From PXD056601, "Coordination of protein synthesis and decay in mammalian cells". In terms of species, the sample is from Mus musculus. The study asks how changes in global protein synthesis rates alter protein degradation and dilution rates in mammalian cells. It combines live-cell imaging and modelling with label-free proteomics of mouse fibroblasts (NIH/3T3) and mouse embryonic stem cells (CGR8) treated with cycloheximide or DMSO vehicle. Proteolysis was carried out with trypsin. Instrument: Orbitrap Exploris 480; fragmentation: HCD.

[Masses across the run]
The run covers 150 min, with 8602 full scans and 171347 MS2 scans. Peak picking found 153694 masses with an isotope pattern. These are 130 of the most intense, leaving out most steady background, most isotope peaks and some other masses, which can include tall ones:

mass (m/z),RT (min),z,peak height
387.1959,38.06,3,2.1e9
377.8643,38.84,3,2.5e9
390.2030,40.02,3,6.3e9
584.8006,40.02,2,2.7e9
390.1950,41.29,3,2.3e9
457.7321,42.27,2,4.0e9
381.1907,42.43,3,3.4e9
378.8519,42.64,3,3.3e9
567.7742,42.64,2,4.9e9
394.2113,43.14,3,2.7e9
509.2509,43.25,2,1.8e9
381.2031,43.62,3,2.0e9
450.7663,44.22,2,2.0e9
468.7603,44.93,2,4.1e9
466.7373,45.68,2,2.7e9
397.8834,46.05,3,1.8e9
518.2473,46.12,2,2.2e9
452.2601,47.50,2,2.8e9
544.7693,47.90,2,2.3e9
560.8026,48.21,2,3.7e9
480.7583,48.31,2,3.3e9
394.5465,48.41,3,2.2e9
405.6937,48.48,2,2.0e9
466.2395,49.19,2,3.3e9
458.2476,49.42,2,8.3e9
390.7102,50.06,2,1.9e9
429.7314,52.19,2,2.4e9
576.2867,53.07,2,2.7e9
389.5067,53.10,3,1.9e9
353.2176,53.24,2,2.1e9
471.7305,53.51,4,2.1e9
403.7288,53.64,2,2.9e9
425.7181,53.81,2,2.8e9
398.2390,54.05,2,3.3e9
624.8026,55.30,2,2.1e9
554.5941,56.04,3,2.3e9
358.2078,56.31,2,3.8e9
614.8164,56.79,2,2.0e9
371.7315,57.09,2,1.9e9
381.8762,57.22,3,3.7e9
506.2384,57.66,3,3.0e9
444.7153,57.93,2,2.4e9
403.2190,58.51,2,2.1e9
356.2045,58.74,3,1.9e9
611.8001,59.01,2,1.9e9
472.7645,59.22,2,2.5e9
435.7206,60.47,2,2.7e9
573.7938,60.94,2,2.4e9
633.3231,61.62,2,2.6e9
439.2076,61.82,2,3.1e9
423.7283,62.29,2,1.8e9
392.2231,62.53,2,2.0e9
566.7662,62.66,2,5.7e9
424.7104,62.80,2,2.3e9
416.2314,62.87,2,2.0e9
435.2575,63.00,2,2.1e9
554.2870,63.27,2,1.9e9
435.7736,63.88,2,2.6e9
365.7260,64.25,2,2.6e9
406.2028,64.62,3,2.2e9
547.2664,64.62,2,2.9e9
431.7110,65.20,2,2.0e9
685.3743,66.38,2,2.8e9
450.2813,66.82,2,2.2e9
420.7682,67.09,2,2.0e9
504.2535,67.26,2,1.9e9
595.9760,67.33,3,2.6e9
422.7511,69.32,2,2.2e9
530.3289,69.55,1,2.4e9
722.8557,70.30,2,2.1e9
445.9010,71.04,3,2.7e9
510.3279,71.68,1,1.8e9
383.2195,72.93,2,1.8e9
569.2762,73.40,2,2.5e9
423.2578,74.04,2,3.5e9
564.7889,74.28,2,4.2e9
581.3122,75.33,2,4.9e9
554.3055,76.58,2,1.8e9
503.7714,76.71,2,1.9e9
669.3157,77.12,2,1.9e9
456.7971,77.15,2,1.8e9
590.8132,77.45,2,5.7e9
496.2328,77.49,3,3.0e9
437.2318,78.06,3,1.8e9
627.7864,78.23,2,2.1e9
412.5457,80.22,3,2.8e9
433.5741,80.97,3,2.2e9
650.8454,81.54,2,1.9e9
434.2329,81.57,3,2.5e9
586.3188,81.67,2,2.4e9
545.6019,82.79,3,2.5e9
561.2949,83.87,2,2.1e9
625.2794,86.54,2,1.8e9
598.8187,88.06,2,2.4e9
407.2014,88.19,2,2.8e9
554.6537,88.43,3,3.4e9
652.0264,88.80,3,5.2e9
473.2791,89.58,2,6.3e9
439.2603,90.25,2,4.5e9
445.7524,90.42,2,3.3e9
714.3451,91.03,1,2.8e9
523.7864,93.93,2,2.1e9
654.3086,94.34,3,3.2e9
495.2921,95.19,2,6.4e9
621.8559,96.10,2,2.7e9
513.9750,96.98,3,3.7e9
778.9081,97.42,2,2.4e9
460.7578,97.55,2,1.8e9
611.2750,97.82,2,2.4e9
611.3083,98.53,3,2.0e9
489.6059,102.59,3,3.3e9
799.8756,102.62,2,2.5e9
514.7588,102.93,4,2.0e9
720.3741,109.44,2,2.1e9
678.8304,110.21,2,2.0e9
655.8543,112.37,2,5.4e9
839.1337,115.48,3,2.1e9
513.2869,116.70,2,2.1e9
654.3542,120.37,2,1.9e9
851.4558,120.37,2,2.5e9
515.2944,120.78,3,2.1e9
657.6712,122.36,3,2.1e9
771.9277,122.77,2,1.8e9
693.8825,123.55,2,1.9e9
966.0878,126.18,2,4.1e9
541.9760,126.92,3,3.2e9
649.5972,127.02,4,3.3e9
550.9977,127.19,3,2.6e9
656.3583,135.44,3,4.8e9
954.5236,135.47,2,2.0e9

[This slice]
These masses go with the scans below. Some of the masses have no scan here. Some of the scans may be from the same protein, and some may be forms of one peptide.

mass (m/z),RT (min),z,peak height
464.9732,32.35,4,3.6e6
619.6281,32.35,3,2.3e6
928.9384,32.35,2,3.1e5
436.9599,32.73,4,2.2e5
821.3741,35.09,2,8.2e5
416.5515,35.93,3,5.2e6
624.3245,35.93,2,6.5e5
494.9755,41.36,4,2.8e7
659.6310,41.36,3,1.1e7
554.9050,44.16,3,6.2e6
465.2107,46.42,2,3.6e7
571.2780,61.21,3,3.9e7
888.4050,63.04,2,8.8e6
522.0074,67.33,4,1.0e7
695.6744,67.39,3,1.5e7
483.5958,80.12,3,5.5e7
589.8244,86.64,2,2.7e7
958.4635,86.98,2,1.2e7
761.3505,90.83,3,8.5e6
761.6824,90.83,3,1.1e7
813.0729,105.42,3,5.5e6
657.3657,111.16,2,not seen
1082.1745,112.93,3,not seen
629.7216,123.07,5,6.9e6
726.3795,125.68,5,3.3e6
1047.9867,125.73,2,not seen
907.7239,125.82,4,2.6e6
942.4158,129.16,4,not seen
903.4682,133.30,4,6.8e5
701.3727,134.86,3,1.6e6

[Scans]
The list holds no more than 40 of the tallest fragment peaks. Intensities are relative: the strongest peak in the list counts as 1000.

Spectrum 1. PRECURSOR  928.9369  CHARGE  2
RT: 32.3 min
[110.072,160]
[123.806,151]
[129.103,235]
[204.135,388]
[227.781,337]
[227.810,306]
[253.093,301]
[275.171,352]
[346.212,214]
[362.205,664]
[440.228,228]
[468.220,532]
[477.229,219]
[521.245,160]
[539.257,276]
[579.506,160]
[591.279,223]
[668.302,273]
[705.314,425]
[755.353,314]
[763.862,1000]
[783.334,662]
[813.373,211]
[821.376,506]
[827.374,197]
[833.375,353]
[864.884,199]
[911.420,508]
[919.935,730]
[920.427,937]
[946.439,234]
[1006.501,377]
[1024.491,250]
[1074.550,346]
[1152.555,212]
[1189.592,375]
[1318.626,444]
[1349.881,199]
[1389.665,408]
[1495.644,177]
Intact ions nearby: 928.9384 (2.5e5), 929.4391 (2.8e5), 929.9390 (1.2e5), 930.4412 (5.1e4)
Peaks accounted for: {"110.072": "imm. H", "129.103": "y1-H2O", "204.135": "y2", "253.093": "int(DH)", "275.171": "y3", "362.205": "y4", "440.228": "a4", "468.220": "b4", "477.229": "y5", "521.245": "b5-H2O", "539.257": "b5", "591.279": "y6", "668.302": "b6", "705.314": "y7", "755.353": "y14-NH3 2+", "763.862": "y14 2+", "783.334": "b7", "821.376": "y15 2+", "827.374": "b15 2+", "833.375": "y8", "911.420": "b8", "919.935": "parent-H2O 2+", "920.427": "parent-NH3 2+", "1006.501": "b9-H2O", "1024.491": "b9", "1074.550": "y10", "1152.555": "b10", "1189.592": "y11", "1318.626": "y12", "1389.665": "y13"}
Sequence: SKDHAEDKLQNNDSAGK, 99%
Source protein: Serine/arginine-rich splicing factor 4 (Srsf4, Q8VE97)

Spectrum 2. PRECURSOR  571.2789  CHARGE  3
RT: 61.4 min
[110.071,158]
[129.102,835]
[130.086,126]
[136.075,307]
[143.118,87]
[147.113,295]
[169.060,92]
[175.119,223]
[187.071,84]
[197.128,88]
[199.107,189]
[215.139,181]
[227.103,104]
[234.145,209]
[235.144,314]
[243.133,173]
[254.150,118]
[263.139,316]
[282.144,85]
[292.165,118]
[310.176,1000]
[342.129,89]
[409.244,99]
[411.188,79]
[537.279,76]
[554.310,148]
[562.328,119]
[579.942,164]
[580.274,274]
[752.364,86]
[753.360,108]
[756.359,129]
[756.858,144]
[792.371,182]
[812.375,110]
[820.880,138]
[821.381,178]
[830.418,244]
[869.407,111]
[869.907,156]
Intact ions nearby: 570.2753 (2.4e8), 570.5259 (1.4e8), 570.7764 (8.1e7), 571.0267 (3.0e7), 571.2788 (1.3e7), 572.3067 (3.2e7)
Peaks accounted for: {"136.075": "imm. Y", "175.119": "y1", "292.165": "b2", "792.371": "y12 2+"}
Sequence: KYEETREEVLEMR, 90%
Source protein: Transforming acidic coiled-coil-containing protein 1 (Tacc1, Q6Y685)

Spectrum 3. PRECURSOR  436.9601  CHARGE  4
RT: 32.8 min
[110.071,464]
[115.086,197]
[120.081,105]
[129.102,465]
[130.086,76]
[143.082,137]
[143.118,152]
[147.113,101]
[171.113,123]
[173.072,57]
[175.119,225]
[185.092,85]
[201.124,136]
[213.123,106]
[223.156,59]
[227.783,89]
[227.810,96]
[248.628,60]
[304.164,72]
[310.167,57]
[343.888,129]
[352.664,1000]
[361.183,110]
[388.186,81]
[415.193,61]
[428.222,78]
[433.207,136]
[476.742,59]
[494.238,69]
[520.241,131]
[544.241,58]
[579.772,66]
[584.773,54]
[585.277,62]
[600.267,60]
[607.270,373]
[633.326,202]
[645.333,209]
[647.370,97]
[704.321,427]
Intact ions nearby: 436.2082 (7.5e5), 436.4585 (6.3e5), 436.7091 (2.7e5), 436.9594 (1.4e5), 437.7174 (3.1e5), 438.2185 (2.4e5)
Peaks accounted for: none made
Sequence: unknown

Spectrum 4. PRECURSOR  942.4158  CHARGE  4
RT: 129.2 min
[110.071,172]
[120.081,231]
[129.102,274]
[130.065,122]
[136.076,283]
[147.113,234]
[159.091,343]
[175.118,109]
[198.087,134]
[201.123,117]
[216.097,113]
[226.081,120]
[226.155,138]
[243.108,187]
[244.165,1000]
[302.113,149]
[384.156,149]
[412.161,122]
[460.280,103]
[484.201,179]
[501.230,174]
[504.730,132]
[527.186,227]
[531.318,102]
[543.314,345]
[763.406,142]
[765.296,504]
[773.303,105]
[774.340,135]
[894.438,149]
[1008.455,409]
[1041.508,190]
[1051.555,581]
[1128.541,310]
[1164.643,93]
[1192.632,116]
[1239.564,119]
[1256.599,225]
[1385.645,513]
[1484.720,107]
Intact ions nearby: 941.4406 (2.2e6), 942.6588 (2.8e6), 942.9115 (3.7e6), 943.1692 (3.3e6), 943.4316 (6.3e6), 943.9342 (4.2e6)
Peaks accounted for: {"110.071": "imm. H", "120.081": "imm. F", "129.102": "y1-H2O", "136.076": "imm. Y", "147.113": "y1", "159.091": "imm. W", "198.087": "int(GSA-H2O)", "216.097": "int(GSA)", "226.081": "b2-NH3", "226.155": "y2-H2O", "243.108": "b2", "244.165": "y2", "302.113": "int(WD)", "412.161": "b3-NH3", "504.730": "y9 2+", "527.186": "b4-NH3", "774.340": "y7", "1008.455": "y9"}
Sequence: QNWDLGSATDILC[Carbamidomethyl]HMMPFYSYDIPHTC[Carbamidomethyl]GPDPK, 60%; other, 40%
Source protein: Alpha-mannosidase 2 (Man2a1, P27046), if the peptide is right

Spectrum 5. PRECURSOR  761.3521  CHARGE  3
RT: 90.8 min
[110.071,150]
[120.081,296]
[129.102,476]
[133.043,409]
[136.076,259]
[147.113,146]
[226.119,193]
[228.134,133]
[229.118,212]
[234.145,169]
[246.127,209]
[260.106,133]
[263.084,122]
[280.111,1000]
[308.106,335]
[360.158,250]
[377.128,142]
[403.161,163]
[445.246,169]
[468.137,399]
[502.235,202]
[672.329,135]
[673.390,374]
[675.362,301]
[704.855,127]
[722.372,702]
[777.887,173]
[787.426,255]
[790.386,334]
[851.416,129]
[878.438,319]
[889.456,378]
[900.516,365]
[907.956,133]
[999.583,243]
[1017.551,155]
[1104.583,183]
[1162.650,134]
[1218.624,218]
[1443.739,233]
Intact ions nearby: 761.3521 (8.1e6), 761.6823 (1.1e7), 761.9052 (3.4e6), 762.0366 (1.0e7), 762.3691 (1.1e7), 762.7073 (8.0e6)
Peaks accounted for: {"120.081": "imm. F", "133.043": "a1", "226.119": "int(PQ)", "280.111": "a2", "308.106": "b2", "403.161": "int(C[Carbamidomethyl]LE)", "468.137": "b3", "675.362": "y6", "722.372": "y13 2+", "777.887": "y14-H2O 2+", "790.386": "y7", "851.416": "y15 2+", "889.456": "y8", "907.956": "y16 2+", "1017.551": "y9", "1104.583": "y10", "1218.624": "y11", "1443.739": "y13"}
Sequence: C[Carbamidomethyl]FC[Carbamidomethyl]LEEPQNSKVDAQLMGR, 99%
Source protein: Collagen alpha-1(XVI) chain (Col16a1, Q8BLX7)
Probable second peptide in the scan: LDMYVLNPVKDSK (2+, m/z 761.40): y1 147.113, b2 229.118, y2 234.145, b3 360.158, y6 673.390, y7 787.426, y8 900.516, y9 999.583, y10 1162.650

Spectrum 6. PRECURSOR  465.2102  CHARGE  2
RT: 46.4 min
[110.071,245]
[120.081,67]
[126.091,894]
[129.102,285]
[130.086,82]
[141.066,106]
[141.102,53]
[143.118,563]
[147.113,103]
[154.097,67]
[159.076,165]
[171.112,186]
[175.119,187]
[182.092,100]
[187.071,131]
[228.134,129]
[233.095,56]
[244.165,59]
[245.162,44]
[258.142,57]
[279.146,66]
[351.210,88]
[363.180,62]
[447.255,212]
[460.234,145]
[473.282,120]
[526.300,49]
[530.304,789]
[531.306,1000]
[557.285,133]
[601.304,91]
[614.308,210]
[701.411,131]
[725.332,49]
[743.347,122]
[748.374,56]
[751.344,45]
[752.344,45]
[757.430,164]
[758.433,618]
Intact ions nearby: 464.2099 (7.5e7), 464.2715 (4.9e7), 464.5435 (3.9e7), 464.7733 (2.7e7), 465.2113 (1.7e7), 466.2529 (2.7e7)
Peaks accounted for: {"159.076": "a2", "175.119": "y1", "187.071": "b2", "279.146": "y5 2+", "363.180": "y3", "460.234": "y4", "557.285": "y5", "614.308": "y6", "725.332": "y7-H2O", "743.347": "y7"}
Sequence: GEEGPPGMR, 99%
Source protein: Collagen alpha-1(XVI) chain (Col16a1, Q8BLX7)

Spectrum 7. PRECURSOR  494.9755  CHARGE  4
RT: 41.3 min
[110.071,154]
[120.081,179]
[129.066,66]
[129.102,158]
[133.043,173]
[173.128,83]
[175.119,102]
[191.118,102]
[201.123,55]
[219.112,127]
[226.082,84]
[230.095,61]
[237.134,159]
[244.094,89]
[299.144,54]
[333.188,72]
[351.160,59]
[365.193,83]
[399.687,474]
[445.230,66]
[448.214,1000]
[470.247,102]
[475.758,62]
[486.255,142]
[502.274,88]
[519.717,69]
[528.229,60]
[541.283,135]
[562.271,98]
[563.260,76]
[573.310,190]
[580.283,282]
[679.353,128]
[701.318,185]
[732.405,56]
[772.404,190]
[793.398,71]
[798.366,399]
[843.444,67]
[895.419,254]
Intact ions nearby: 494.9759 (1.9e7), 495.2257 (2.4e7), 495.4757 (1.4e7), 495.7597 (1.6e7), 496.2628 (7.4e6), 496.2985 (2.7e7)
Peaks accounted for: {"110.071": "imm. H", "133.043": "imm. C(cam)", "175.119": "y1", "226.082": "int(NE-H2O)", "237.134": "b2", "244.094": "int(NE)", "299.144": "y8 3+", "333.188": "y3", "351.160": "y6 2+", "365.193": "b3", "399.687": "y7 2+", "448.214": "y8 2+", "470.247": "y4", "519.717": "y9-NH3 2+", "528.229": "y9 2+", "541.283": "y5", "562.271": "b6-H2O", "563.260": "b6-NH3", "580.283": "b6", "679.353": "b7", "701.318": "y6", "793.398": "b8", "798.366": "y7", "895.419": "y8"}
Sequence: VHQGTGVNEC[Carbamidomethyl]PPC[Carbamidomethyl]AHSAR, 99%
Source protein: Collagen alpha-1(XVI) chain (Col16a1, Q8BLX7)

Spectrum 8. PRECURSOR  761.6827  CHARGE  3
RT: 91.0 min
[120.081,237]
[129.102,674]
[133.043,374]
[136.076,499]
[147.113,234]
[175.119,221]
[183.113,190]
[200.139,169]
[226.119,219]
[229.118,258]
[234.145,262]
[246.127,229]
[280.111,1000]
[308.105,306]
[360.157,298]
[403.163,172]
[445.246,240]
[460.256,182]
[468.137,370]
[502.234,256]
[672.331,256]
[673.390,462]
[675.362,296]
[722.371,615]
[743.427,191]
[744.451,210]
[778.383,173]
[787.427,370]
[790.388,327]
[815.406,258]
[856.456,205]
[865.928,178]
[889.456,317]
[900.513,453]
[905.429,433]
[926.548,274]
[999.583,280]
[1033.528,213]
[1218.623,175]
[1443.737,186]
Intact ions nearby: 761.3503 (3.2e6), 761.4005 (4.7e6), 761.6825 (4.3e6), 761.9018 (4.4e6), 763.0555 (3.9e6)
Peaks accounted for: {"120.081": "imm. F", "133.043": "a1", "175.119": "y1", "280.111": "a2", "308.105": "b2", "403.163": "int(C[Carbamidomethyl]LE)", "468.137": "b3", "675.362": "y6", "722.371": "y13 2+", "778.383": "y14-NH3 2+", "790.388": "y7", "889.456": "y8", "1218.623": "y11", "1443.737": "y13"}
Sequence: C[Carbamidomethyl]FC[Carbamidomethyl]LEEPQNSKVDAQLMGR via the M+1 peak, 90%
Source protein: Collagen alpha-1(XVI) chain (Col16a1, Q8BLX7)

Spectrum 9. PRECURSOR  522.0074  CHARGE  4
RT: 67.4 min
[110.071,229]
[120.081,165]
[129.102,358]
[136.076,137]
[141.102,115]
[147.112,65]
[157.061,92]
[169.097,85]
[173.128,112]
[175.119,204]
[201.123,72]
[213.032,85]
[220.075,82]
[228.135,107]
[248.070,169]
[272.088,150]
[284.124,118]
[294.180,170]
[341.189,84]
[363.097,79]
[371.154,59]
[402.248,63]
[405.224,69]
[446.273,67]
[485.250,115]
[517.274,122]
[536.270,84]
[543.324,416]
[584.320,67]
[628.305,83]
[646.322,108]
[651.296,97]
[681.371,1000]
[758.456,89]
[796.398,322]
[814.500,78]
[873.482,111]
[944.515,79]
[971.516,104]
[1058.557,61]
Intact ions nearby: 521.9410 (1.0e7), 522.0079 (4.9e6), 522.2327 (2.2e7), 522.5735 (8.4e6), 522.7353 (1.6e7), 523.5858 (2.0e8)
Peaks accounted for: {"110.071": "imm. H", "120.081": "imm. F", "136.076": "imm. Y", "175.119": "y1", "284.124": "int(GPE)", "402.248": "y3", "405.224": "b7 2+", "517.274": "y4", "543.324": "b5", "628.305": "y5-H2O", "646.322": "y5"}
Sequence: FPGIKHEYQANGPEDLNR, 90%
Source protein: Destrin (Dstn, Q9R0P5)
Probable second peptide in the scan: SC[Carbamidomethyl]DPVFYR (2+, m/z 522.23): b2 248.070, b3 363.097, y3 485.250, y4 584.320, y5 681.371, y6 796.398

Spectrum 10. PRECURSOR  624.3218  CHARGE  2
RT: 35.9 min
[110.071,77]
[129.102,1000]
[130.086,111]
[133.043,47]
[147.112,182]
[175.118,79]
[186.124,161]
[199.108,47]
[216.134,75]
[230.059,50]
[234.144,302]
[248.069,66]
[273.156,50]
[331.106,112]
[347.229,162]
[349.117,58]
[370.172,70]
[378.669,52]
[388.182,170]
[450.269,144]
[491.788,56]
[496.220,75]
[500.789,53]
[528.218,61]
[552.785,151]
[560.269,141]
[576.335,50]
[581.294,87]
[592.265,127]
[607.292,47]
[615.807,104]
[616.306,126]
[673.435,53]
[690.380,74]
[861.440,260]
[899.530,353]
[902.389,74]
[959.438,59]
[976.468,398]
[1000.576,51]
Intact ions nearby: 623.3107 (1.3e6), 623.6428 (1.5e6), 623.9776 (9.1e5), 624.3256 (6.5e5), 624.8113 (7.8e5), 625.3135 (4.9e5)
Peaks accounted for: {"133.043": "a1", "175.118": "y1", "230.059": "b2-H2O", "248.069": "b2", "331.106": "b3-H2O", "349.117": "b3", "450.269": "y7 2+", "491.788": "y8-H2O 2+", "500.789": "y8 2+", "615.807": "parent-NH3 2+", "616.306": "parent-NH3 2+ iso1", "673.435": "y5", "899.530": "y7", "1000.576": "y8"}
Sequence: C[Carbamidomethyl]STPEEIKKR, 90%
Source protein: Destrin (Dstn, Q9R0P5)

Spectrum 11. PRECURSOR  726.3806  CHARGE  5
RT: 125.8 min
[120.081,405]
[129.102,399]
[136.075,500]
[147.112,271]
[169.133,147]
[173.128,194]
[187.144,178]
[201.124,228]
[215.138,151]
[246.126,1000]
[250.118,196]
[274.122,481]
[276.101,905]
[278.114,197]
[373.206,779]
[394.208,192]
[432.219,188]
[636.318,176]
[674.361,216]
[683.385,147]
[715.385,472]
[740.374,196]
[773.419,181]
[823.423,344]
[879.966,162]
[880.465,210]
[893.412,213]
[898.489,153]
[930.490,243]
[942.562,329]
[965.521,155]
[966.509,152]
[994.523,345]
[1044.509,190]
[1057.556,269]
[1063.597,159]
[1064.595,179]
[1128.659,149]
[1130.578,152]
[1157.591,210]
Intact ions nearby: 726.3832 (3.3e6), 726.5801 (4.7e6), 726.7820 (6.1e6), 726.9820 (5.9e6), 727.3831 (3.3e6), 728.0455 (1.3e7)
Peaks accounted for: {"120.081": "imm. F", "129.102": "y1-H2O", "147.112": "y1", "187.144": "int(TI-CO)", "215.138": "int(TI)", "246.126": "a2", "274.122": "b2", "373.206": "y3", "674.361": "y6", "715.385": "y12 2+", "773.419": "y7", "823.423": "y14 2+", "879.966": "y15 2+", "880.465": "y15 2+ iso1", "930.490": "y16 2+", "994.523": "y18 2+", "1044.509": "b9", "1057.556": "y9", "1157.591": "b10"}
Sequence: C[Carbamidomethyl]IVVEEGKEILVGDVGATITDPFKHFVGMLPEK, 90%
Source protein: Destrin (Dstn, Q9R0P5)

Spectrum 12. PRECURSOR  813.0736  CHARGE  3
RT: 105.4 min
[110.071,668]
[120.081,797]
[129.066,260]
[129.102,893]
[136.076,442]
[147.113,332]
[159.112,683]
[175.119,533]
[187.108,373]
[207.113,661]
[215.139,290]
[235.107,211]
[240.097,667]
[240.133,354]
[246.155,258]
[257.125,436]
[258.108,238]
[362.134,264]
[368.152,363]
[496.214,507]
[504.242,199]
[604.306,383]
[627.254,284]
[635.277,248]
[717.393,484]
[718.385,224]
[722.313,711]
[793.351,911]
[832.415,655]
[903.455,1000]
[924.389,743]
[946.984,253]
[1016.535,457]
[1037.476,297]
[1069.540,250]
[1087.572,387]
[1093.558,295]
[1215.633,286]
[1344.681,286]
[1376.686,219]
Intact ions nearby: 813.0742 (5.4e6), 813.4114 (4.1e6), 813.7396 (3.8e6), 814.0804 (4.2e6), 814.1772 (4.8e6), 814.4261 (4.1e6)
Peaks accounted for: {"120.081": "imm. F", "175.119": "y1", "207.113": "a2", "235.107": "b2", "604.306": "b5", "717.393": "y6", "832.415": "y7", "903.455": "y8", "1016.535": "y9", "1087.572": "y10", "1215.633": "y11", "1344.681": "y12"}
Sequence: SFQQLTMEKEQALADLNSVER, 99%
Source protein: Transforming acidic coiled-coil-containing protein 1 (Tacc1, Q6Y685)

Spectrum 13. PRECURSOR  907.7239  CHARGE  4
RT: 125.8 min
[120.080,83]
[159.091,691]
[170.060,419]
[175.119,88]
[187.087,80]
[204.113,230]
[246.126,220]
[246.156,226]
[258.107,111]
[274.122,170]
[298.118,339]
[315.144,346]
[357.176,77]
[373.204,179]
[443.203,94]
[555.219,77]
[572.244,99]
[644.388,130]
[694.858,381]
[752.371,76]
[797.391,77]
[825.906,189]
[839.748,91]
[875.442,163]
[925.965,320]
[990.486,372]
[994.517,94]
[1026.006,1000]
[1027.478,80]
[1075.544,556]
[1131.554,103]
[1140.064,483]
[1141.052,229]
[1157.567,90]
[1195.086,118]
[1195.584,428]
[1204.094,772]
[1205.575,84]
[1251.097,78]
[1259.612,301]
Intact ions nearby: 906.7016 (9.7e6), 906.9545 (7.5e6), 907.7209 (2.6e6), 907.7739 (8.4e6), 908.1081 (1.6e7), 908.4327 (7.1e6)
Same neutral mass as scan 11, at another charge and at about the same time. Recurring here: that scan's b2, b10, y3 and y18 2+.
Peaks accounted for: {"120.080": "imm. F", "246.126": "a2", "274.122": "b2", "373.204": "y3", "994.517": "y18 2+", "1027.478": "b9-NH3", "1140.064": "b22-NH3 2+", "1157.567": "b10"}
Sequence: C[Carbamidomethyl]IVVEEGKEILVGDVGATITDPFKHFVGMLPEK, 60%; other, 40%
Source protein: Destrin (Dstn, Q9R0P5), if the peptide is right

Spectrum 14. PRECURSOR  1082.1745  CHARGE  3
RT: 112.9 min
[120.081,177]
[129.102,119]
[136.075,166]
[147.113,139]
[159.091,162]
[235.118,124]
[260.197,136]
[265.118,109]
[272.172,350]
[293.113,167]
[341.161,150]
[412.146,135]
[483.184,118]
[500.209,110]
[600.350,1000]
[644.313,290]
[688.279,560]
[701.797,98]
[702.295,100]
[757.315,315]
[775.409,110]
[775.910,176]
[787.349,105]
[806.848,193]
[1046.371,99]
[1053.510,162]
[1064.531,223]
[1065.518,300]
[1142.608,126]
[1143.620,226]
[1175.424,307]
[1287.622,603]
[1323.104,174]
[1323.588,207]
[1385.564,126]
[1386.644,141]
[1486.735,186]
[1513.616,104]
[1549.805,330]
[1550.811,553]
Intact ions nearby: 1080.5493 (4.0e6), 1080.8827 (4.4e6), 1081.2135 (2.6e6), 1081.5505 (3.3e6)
Peaks accounted for: {"120.081": "imm. F", "129.102": "y1-H2O", "136.075": "imm. Y", "147.113": "y1", "159.091": "imm. W", "235.118": "int(PH)", "260.197": "y2", "265.118": "a2", "293.113": "b2", "341.161": "int(PGW)", "600.350": "y5", "644.313": "y11 2+", "688.279": "int(PHSHND)", "757.315": "b12 2+", "806.848": "b13 2+", "1053.510": "y9", "1175.424": "b9", "1287.622": "y11", "1385.564": "b11", "1513.616": "b12"}
Sequence: YEADEWDHEPLQVFVVPHSHNDPGWLK, 90%
Source protein: Alpha-mannosidase 2 (Man2a1, P27046)

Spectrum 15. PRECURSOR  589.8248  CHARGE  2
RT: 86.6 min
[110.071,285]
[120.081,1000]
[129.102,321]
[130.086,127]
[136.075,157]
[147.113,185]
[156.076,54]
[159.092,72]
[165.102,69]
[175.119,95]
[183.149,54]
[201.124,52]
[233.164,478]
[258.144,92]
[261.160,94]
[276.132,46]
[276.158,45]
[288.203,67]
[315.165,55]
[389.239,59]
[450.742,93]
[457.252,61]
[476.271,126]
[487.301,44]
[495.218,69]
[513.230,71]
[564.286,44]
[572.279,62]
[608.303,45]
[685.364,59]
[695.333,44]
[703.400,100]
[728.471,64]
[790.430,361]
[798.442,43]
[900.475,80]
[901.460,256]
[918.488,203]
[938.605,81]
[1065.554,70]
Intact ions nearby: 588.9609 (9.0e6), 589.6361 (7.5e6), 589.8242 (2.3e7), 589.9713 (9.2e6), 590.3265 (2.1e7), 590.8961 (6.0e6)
Peaks accounted for: {"120.081": "imm. F", "129.102": "y1-H2O", "130.086": "y1-NH3", "147.113": "y1", "201.124": "int(SL)", "233.164": "a2", "258.144": "y2-H2O", "261.160": "b2", "276.132": "int(FQ)", "276.158": "y2", "315.165": "int(SLN)", "389.239": "y3", "450.742": "y8-H2O 2+", "476.271": "y4", "685.364": "b6-H2O", "703.400": "y6", "790.430": "y7", "900.475": "y8-H2O", "901.460": "y8-NH3", "918.488": "y8", "1065.554": "y9"}
Sequence: LFQSLNSLEK, 99%
Source protein: Alpha-mannosidase 2 (Man2a1, P27046)

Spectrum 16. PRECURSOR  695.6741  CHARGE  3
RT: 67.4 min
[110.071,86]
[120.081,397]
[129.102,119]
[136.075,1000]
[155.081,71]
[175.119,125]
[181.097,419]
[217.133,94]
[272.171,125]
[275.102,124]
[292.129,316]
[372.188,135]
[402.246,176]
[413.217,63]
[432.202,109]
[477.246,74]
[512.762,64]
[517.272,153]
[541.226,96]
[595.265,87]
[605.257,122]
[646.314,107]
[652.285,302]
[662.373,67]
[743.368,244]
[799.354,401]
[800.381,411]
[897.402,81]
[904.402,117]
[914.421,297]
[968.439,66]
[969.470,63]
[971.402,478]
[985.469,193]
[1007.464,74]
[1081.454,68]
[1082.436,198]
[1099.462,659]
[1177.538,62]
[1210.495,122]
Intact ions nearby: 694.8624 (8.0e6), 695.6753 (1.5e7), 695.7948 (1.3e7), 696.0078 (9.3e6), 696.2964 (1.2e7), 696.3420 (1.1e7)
The same neutral mass as scan 9, at another charge and at about the same time. The peaks in common include that scan's y1, y3, y4 and y5.
Peaks accounted for: {"110.071": "imm. H", "120.081": "imm. F", "136.075": "imm. Y", "155.081": "int(PG)", "175.119": "y1", "217.133": "a2", "272.171": "b5 2+", "372.188": "y6 2+", "402.246": "y3", "517.272": "y4", "646.314": "y5", "662.373": "b6-H2O", "743.368": "y6", "800.381": "y7", "897.402": "y8-NH3", "968.439": "y9-NH3", "969.470": "y17 2+", "985.469": "y9"}
Sequence: FPGIKHEYQANGPEDLNR, 99%
Source protein: Destrin (Dstn, Q9R0P5)
Probable second peptide in the scan: YQQGDFGYC[Carbamidomethyl]PR (2+, m/z 695.80): b2 292.129, y3 432.202, y4 595.265, y5 652.285, y6 799.354, y8 971.402, y9 1099.462

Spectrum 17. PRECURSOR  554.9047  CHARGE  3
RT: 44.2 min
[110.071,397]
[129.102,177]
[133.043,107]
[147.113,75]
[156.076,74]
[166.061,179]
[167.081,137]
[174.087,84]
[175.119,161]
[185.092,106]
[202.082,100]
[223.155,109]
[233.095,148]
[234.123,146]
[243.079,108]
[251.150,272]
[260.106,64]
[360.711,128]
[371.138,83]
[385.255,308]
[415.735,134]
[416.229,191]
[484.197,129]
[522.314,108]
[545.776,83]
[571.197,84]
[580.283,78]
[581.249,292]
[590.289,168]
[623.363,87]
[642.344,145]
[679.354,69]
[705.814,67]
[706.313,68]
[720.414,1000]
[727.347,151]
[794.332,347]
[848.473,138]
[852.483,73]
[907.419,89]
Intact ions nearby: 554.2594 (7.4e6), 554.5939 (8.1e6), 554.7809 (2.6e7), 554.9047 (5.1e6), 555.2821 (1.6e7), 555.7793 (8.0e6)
Relative to scan 7, the neutral mass is about 314.18 Da lighter. Recurring here: that scan's b6 and b7. Shifted by that mass: that scan's y7 to 484.197 (y4 here), y8 to 581.249 (y5 here).
Peaks accounted for: {"110.071": "imm. H", "133.043": "imm. C(cam)", "156.076": "y1", "484.197": "y4", "580.283": "b6", "581.249": "y5", "679.354": "b7"}
Sequence: VHQGTGVNEC[Carbamidomethyl]PPC[Carbamidomethyl]AH, 90%
Source protein: Collagen alpha-1(XVI) chain (Col16a1, Q8BLX7)

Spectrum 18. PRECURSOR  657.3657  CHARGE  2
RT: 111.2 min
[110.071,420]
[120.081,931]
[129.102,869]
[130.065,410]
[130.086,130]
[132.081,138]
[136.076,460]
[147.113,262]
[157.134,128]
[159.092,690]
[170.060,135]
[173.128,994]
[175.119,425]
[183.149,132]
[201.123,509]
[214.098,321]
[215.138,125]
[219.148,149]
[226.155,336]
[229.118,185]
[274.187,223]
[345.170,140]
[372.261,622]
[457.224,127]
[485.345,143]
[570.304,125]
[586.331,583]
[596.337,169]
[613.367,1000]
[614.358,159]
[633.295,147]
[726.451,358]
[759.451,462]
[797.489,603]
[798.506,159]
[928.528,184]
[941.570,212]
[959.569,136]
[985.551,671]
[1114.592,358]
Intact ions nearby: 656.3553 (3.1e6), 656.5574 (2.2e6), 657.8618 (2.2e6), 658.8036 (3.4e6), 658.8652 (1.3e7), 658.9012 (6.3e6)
Peaks accounted for: {"129.102": "y1-H2O", "130.086": "y1-NH3", "147.113": "y1", "159.092": "imm. W", "345.170": "a2", "372.261": "y3", "485.345": "y4", "941.570": "y8"}
Sequence: WWDIIDIPKK, 90%
Source protein: Alpha-mannosidase 2 (Man2a1, P27046)
Probable second peptide in the scan: SLEGMALPLEVR (2+, m/z 657.86): y1 175.119, b2 201.123, y2 274.187, y5 613.367, y6 726.451, y7 797.489, y8 928.528, y9 985.551, y10 1114.592

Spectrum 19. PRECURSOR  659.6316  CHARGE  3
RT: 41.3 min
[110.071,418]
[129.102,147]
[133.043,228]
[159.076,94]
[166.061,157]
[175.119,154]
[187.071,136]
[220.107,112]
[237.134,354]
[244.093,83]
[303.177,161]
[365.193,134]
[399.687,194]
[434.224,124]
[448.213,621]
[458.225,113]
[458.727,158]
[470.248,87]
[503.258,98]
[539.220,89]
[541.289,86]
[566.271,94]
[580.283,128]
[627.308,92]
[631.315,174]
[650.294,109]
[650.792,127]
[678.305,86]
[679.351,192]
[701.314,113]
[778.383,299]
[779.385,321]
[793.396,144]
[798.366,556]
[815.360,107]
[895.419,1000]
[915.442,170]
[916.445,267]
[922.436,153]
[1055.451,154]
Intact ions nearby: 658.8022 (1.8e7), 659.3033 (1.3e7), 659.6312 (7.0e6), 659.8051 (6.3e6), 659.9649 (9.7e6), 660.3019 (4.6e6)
The same neutral mass as scan 7, in a different charge state and at about the same time. Recurring here: that scan's y1, y4, y5, y6, y7, y7 2+, y8 and y8 2+.
Peaks accounted for: {"110.071": "imm. H", "133.043": "imm. C(cam)", "159.076": "int(GT)", "175.119": "y1", "237.134": "b2", "244.093": "int(NE)", "365.193": "b3", "399.687": "y7 2+", "448.213": "y8 2+", "470.248": "y4", "541.289": "y5", "580.283": "b6", "679.351": "b7", "701.314": "y6", "793.396": "b8", "798.366": "y7", "895.419": "y8", "922.436": "b9", "1055.451": "y9"}
Sequence: VHQGTGVNEC[Carbamidomethyl]PPC[Carbamidomethyl]AHSAR, 99%
Source protein: Collagen alpha-1(XVI) chain (Col16a1, Q8BLX7)

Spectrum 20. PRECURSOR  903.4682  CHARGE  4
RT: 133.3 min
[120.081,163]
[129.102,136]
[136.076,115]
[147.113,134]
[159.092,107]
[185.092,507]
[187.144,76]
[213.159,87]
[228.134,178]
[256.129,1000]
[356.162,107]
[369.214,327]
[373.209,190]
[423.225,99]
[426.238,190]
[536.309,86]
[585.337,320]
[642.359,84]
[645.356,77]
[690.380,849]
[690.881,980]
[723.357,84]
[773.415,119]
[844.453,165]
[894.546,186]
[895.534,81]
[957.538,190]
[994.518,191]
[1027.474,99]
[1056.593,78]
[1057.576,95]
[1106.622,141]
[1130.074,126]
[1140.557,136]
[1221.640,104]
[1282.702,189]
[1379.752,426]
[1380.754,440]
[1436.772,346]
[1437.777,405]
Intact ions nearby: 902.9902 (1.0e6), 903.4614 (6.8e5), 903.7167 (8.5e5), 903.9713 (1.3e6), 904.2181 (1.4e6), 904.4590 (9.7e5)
Peaks accounted for: {"120.081": "imm. F", "129.102": "y1-H2O", "147.113": "y1", "356.162": "b3", "373.209": "y3", "773.415": "y7", "994.518": "y18 2+", "1027.474": "b9", "1130.074": "y21 2+", "1140.557": "b10"}
Sequence: C[Pyro-carbamidomethyl]IVVEEGKEILVGDVGATITDPFKHFVGMLPEK, 35%; other, 65%
Source protein: Destrin (Dstn, Q9R0P5), if the peptide is right

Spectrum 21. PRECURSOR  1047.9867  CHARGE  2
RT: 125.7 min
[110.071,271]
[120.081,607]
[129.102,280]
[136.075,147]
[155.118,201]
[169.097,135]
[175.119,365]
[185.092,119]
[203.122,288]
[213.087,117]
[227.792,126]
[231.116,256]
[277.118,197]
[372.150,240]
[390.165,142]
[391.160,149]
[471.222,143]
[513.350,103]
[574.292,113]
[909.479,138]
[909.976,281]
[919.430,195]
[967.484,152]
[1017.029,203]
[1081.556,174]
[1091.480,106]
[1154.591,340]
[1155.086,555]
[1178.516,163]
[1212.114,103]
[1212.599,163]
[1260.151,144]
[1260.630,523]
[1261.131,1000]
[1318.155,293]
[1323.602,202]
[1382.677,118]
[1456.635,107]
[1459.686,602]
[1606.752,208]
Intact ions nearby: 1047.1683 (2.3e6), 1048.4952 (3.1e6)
Peaks accounted for: {"120.081": "imm. F", "136.075": "imm. Y", "175.119": "y1", "372.150": "b4-H2O", "390.165": "b4", "471.222": "b5-H2O", "919.430": "y7", "1091.480": "y9", "1178.516": "y10", "1459.686": "y13", "1606.752": "y14"}
Sequence: SSQSVFPALSGDFFTYADR, 90%
Source protein: Alpha-mannosidase 2 (Man2a1, P27046)

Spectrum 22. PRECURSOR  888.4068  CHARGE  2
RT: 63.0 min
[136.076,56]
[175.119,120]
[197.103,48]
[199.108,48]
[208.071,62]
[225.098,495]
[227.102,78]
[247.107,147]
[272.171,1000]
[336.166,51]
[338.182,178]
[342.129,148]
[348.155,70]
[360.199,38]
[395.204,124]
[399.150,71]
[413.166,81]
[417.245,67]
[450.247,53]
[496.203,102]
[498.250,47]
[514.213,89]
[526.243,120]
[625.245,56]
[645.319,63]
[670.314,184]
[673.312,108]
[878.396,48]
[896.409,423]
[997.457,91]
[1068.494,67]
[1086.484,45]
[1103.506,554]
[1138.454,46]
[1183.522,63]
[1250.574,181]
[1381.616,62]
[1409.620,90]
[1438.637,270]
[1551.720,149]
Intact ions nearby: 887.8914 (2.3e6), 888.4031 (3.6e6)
Peaks accounted for: {"175.119": "y1", "197.103": "a2", "225.098": "b2", "338.182": "b3", "360.199": "y3", "395.204": "b4", "498.250": "a5", "526.243": "b5", "645.319": "a6", "673.312": "b6", "878.396": "y8", "1086.484": "y10-NH3", "1103.506": "y10", "1183.522": "b11-NH3", "1250.574": "y11", "1381.616": "y12", "1438.637": "y13", "1551.720": "y14"}
Sequence: SHLGMFPQNSTSEANR, 99%
Source protein: Peptidyl-tRNA hydrolase 2, mitochondrial (Ptrh2, Q8R2Y8)

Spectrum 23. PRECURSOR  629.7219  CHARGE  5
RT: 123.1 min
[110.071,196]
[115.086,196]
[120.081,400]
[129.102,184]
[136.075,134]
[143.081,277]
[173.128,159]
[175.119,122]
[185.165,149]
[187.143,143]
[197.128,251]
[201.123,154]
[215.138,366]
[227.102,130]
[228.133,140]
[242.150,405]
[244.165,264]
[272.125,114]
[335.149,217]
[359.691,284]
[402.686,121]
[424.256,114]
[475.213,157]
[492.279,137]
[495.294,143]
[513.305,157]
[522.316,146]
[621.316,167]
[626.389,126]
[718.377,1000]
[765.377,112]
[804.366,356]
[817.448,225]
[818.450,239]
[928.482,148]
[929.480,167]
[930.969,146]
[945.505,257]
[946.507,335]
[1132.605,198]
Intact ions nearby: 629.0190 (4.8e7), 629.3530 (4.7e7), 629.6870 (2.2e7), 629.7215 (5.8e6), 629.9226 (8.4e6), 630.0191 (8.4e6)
Peaks accounted for: {"110.071": "imm. H", "120.081": "imm. F", "175.119": "y1", "215.138": "a2", "228.133": "int(VGA)", "272.125": "int(VGD)", "335.149": "y2", "402.686": "y6 2+", "804.366": "y6", "930.969": "y15 2+"}
Sequence: EILVGDVGATITDPFKHFVGMLPEKDC[Carbamidomethyl]R, 60%; other, 40%
Source protein: Destrin (Dstn, Q9R0P5), if the peptide is right

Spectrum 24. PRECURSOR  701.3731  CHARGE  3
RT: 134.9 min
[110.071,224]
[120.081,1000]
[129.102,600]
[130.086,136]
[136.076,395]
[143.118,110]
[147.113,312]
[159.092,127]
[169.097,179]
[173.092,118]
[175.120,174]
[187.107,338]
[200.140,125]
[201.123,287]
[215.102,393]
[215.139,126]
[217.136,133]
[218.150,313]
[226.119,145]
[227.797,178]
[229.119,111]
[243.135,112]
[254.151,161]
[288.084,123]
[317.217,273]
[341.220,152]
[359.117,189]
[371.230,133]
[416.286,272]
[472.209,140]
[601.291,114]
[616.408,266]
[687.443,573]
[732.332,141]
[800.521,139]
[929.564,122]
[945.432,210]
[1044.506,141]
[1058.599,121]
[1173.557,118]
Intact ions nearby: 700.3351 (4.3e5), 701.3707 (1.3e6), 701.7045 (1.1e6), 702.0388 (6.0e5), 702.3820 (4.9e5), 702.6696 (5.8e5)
Peaks accounted for: {"129.102": "y1-H2O", "130.086": "y1-NH3", "147.113": "y1", "173.092": "int(AT)", "187.107": "a2", "200.140": "y2-H2O", "201.123": "y2-NH3", "215.102": "b2", "215.139": "int(EI-CO)", "218.150": "y2", "229.119": "int(VE)", "243.135": "int(EI)", "288.084": "int(DGD)", "317.217": "y3", "359.117": "int(DGDA)", "371.230": "int(ATVV)", "416.286": "y4", "616.408": "y6", "687.443": "y7", "800.521": "y8", "929.564": "y9", "945.432": "b9", "1044.506": "b10", "1058.599": "y10", "1173.557": "b11"}
Sequence: VDGDALMKDVEEIATVVVAK, 99%
Source protein: Protein LLP homolog (Llph, Q9D945)

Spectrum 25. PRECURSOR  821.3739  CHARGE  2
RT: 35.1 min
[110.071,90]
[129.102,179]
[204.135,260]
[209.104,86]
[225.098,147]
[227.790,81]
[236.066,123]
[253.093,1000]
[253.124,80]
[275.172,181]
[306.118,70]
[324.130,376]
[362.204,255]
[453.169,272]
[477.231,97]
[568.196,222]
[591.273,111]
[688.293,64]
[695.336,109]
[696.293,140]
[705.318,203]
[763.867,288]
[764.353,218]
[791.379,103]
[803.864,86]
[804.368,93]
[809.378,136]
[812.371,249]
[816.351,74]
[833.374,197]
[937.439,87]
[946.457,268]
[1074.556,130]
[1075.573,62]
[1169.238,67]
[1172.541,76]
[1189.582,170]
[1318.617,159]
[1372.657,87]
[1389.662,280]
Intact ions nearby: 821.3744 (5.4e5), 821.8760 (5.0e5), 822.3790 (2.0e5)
Compared with scan 1, the neutral mass is about 215.13 Da lighter. Recurring here: that scan's y6, y7, y8, y10, y11, y12, y13 and y14 2+. Moved by the same mass: scan 1's b4 to 253.093 (b2 here), b5 to 324.130 (b3 here), b6 to 453.169 (b4 here), b7 to 568.196 (b5 here), b8 to 696.293 (b6 here).
Peaks accounted for: {"110.071": "imm. H", "129.102": "y1-H2O", "204.135": "y2", "209.104": "int(HA)", "225.098": "a2", "253.093": "b2", "275.172": "y3", "306.118": "b3-H2O", "324.130": "b3", "362.204": "y4", "453.169": "b4", "477.231": "y5", "568.196": "b5", "591.273": "y6", "688.293": "y7-NH3", "695.336": "y13 2+", "696.293": "b6", "705.318": "y7", "763.867": "y14 2+", "791.379": "b7-H2O", "809.378": "b7", "812.371": "parent-H2O 2+", "816.351": "y8-NH3", "833.374": "y8", "937.439": "b8", "946.457": "y9", "1074.556": "y10", "1172.541": "y11-NH3", "1189.582": "y11", "1318.617": "y12", "1389.662": "y13"}
Sequence: DHAEDKLQNNDSAGK, 99%
Source protein: Serine/arginine-rich splicing factor 4 (Srsf4, Q8VE97)

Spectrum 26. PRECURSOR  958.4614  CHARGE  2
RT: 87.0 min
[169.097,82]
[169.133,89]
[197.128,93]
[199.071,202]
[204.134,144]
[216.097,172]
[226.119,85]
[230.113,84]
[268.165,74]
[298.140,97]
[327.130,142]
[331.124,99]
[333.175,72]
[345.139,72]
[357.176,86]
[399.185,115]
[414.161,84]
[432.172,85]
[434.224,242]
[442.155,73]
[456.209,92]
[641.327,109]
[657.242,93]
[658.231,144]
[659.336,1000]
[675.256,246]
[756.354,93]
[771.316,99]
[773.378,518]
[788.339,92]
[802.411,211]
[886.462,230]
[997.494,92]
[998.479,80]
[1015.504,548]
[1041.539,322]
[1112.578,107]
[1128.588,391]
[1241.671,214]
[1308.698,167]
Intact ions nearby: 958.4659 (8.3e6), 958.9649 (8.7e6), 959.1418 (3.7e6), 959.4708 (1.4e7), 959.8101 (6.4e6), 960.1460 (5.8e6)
Peaks accounted for: {"199.071": "b2-H2O", "204.134": "y2", "226.119": "int(PQ)", "230.113": "int(TQ)", "327.130": "b3-H2O", "331.124": "int(SNE)", "333.175": "y3", "345.139": "b3", "357.176": "int(NEL)", "414.161": "b4-H2O", "432.172": "b4", "434.224": "y4", "456.209": "int(PQTE)", "641.327": "y6-H2O", "657.242": "b6-H2O", "658.231": "b6-NH3", "659.336": "y6", "675.256": "b6", "756.354": "y7-NH3", "771.316": "b7-NH3", "773.378": "y7", "788.339": "b7", "886.462": "y8", "997.494": "y9-H2O", "998.479": "y9-NH3", "1015.504": "y9", "1128.588": "y10", "1241.671": "y11"}
Sequence: DTQSNELIEINPQTEGK, 99%
Source protein: Collagen alpha-1(XVI) chain (Col16a1, Q8BLX7)
Probable second peptide in the scan: SQPAETPEASPATQATPVAPAAPSITC[Carbamidomethyl]PK (3+, m/z 959.14): b2 216.097, y7 802.411, y10 1041.539, y11 1112.578, y13 1308.698

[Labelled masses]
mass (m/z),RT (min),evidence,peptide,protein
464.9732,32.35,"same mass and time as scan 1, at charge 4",SKDHAEDKLQNNDSAGK,Srsf4
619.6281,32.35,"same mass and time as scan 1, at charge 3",SKDHAEDKLQNNDSAGK,Srsf4
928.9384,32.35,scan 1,SKDHAEDKLQNNDSAGK,Srsf4
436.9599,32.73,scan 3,unknown,-
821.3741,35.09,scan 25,DHAEDKLQNNDSAGK,Srsf4
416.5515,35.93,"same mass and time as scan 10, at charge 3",C[Carbamidomethyl]STPEEIKKR,Dstn
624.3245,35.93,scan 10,C[Carbamidomethyl]STPEEIKKR,Dstn
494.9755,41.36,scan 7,VHQGTGVNEC[Carbamidomethyl]PPC[Carbamidomethyl]AHSAR,Col16a1
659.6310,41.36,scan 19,VHQGTGVNEC[Carbamidomethyl]PPC[Carbamidomethyl]AHSAR,Col16a1
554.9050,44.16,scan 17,VHQGTGVNEC[Carbamidomethyl]PPC[Carbamidomethyl]AH,Col16a1
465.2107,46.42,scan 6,GEEGPPGMR,Col16a1
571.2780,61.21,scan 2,KYEETREEVLEMR,Tacc1
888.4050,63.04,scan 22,SHLGMFPQNSTSEANR,Ptrh2
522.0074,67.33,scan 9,FPGIKHEYQANGPEDLNR,Dstn
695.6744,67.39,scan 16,FPGIKHEYQANGPEDLNR,Dstn
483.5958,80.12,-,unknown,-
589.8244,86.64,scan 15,LFQSLNSLEK,Man2a1
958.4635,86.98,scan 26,DTQSNELIEINPQTEGK,Col16a1
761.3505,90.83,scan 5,C[Carbamidomethyl]FC[Carbamidomethyl]LEEPQNSKVDAQLMGR,Col16a1
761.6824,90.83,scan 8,C[Carbamidomethyl]FC[Carbamidomethyl]LEEPQNSKVDAQLMGR via the M+1 peak,Col16a1
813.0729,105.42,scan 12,SFQQLTMEKEQALADLNSVER,Tacc1
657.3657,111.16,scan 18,WWDIIDIPKK,Man2a1
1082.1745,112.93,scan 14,YEADEWDHEPLQVFVVPHSHNDPGWLK,Man2a1
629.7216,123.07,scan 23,EILVGDVGATITDPFKHFVGMLPEKDC[Carbamidomethyl]R (uncertain),"Dstn, if the peptide is right"
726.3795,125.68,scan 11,C[Carbamidomethyl]IVVEEGKEILVGDVGATITDPFKHFVGMLPEK,Dstn
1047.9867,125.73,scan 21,SSQSVFPALSGDFFTYADR,Man2a1
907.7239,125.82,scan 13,C[Carbamidomethyl]IVVEEGKEILVGDVGATITDPFKHFVGMLPEK (uncertain),"Dstn, if the peptide is right"
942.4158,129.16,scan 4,QNWDLGSATDILC[Carbamidomethyl]HMMPFYSYDIPHTC[Carbamidomethyl]GPDPK (uncertain),"Man2a1, if the peptide is right"
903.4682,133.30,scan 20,C[Pyro-carbamidomethyl]IVVEEGKEILVGDVGATITDPFKHFVGMLPEK (only a guess),"Dstn, if the peptide is right"
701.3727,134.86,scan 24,VDGDALMKDVEEIATVVVAK,Llph

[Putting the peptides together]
- Scans 1 and 25: 2 peptides of Serine/arginine-rich splicing factor 4 (Srsf4, Q8VE97). These scans cover residues 270-286 of its 489 residues.
- Scans 2 and 12: 2 peptides of Transforming acidic coiled-coil-containing protein 1 (Tacc1, Q6Y685). These scans cover residues 596-608 and 635-655 of its 774 residues.
- Scans 5, 6, 7, 8, 17, 19 and 26: 5 peptides of Collagen alpha-1(XVI) chain (Col16a1, Q8BLX7). These scans cover residues 257-273, 278-296, 307-324 and 1027-1035 of its 1580 residues.
- Scans 9, 10, 11 and 16: 3 peptides of Destrin (Dstn, Q9R0P5). These scans cover residues 23-32, 46-78 and 128-145 of its 165 residues. Scans 13, 20 and 23 may belong here too.
- Scans 14, 15, 18 and 21: 4 peptides of Alpha-mannosidase 2 (Man2a1, P27046). These scans cover residues 155-181, 221-230, 480-498 and 587-596 of its 1150 residues. Scan 4 may belong here too.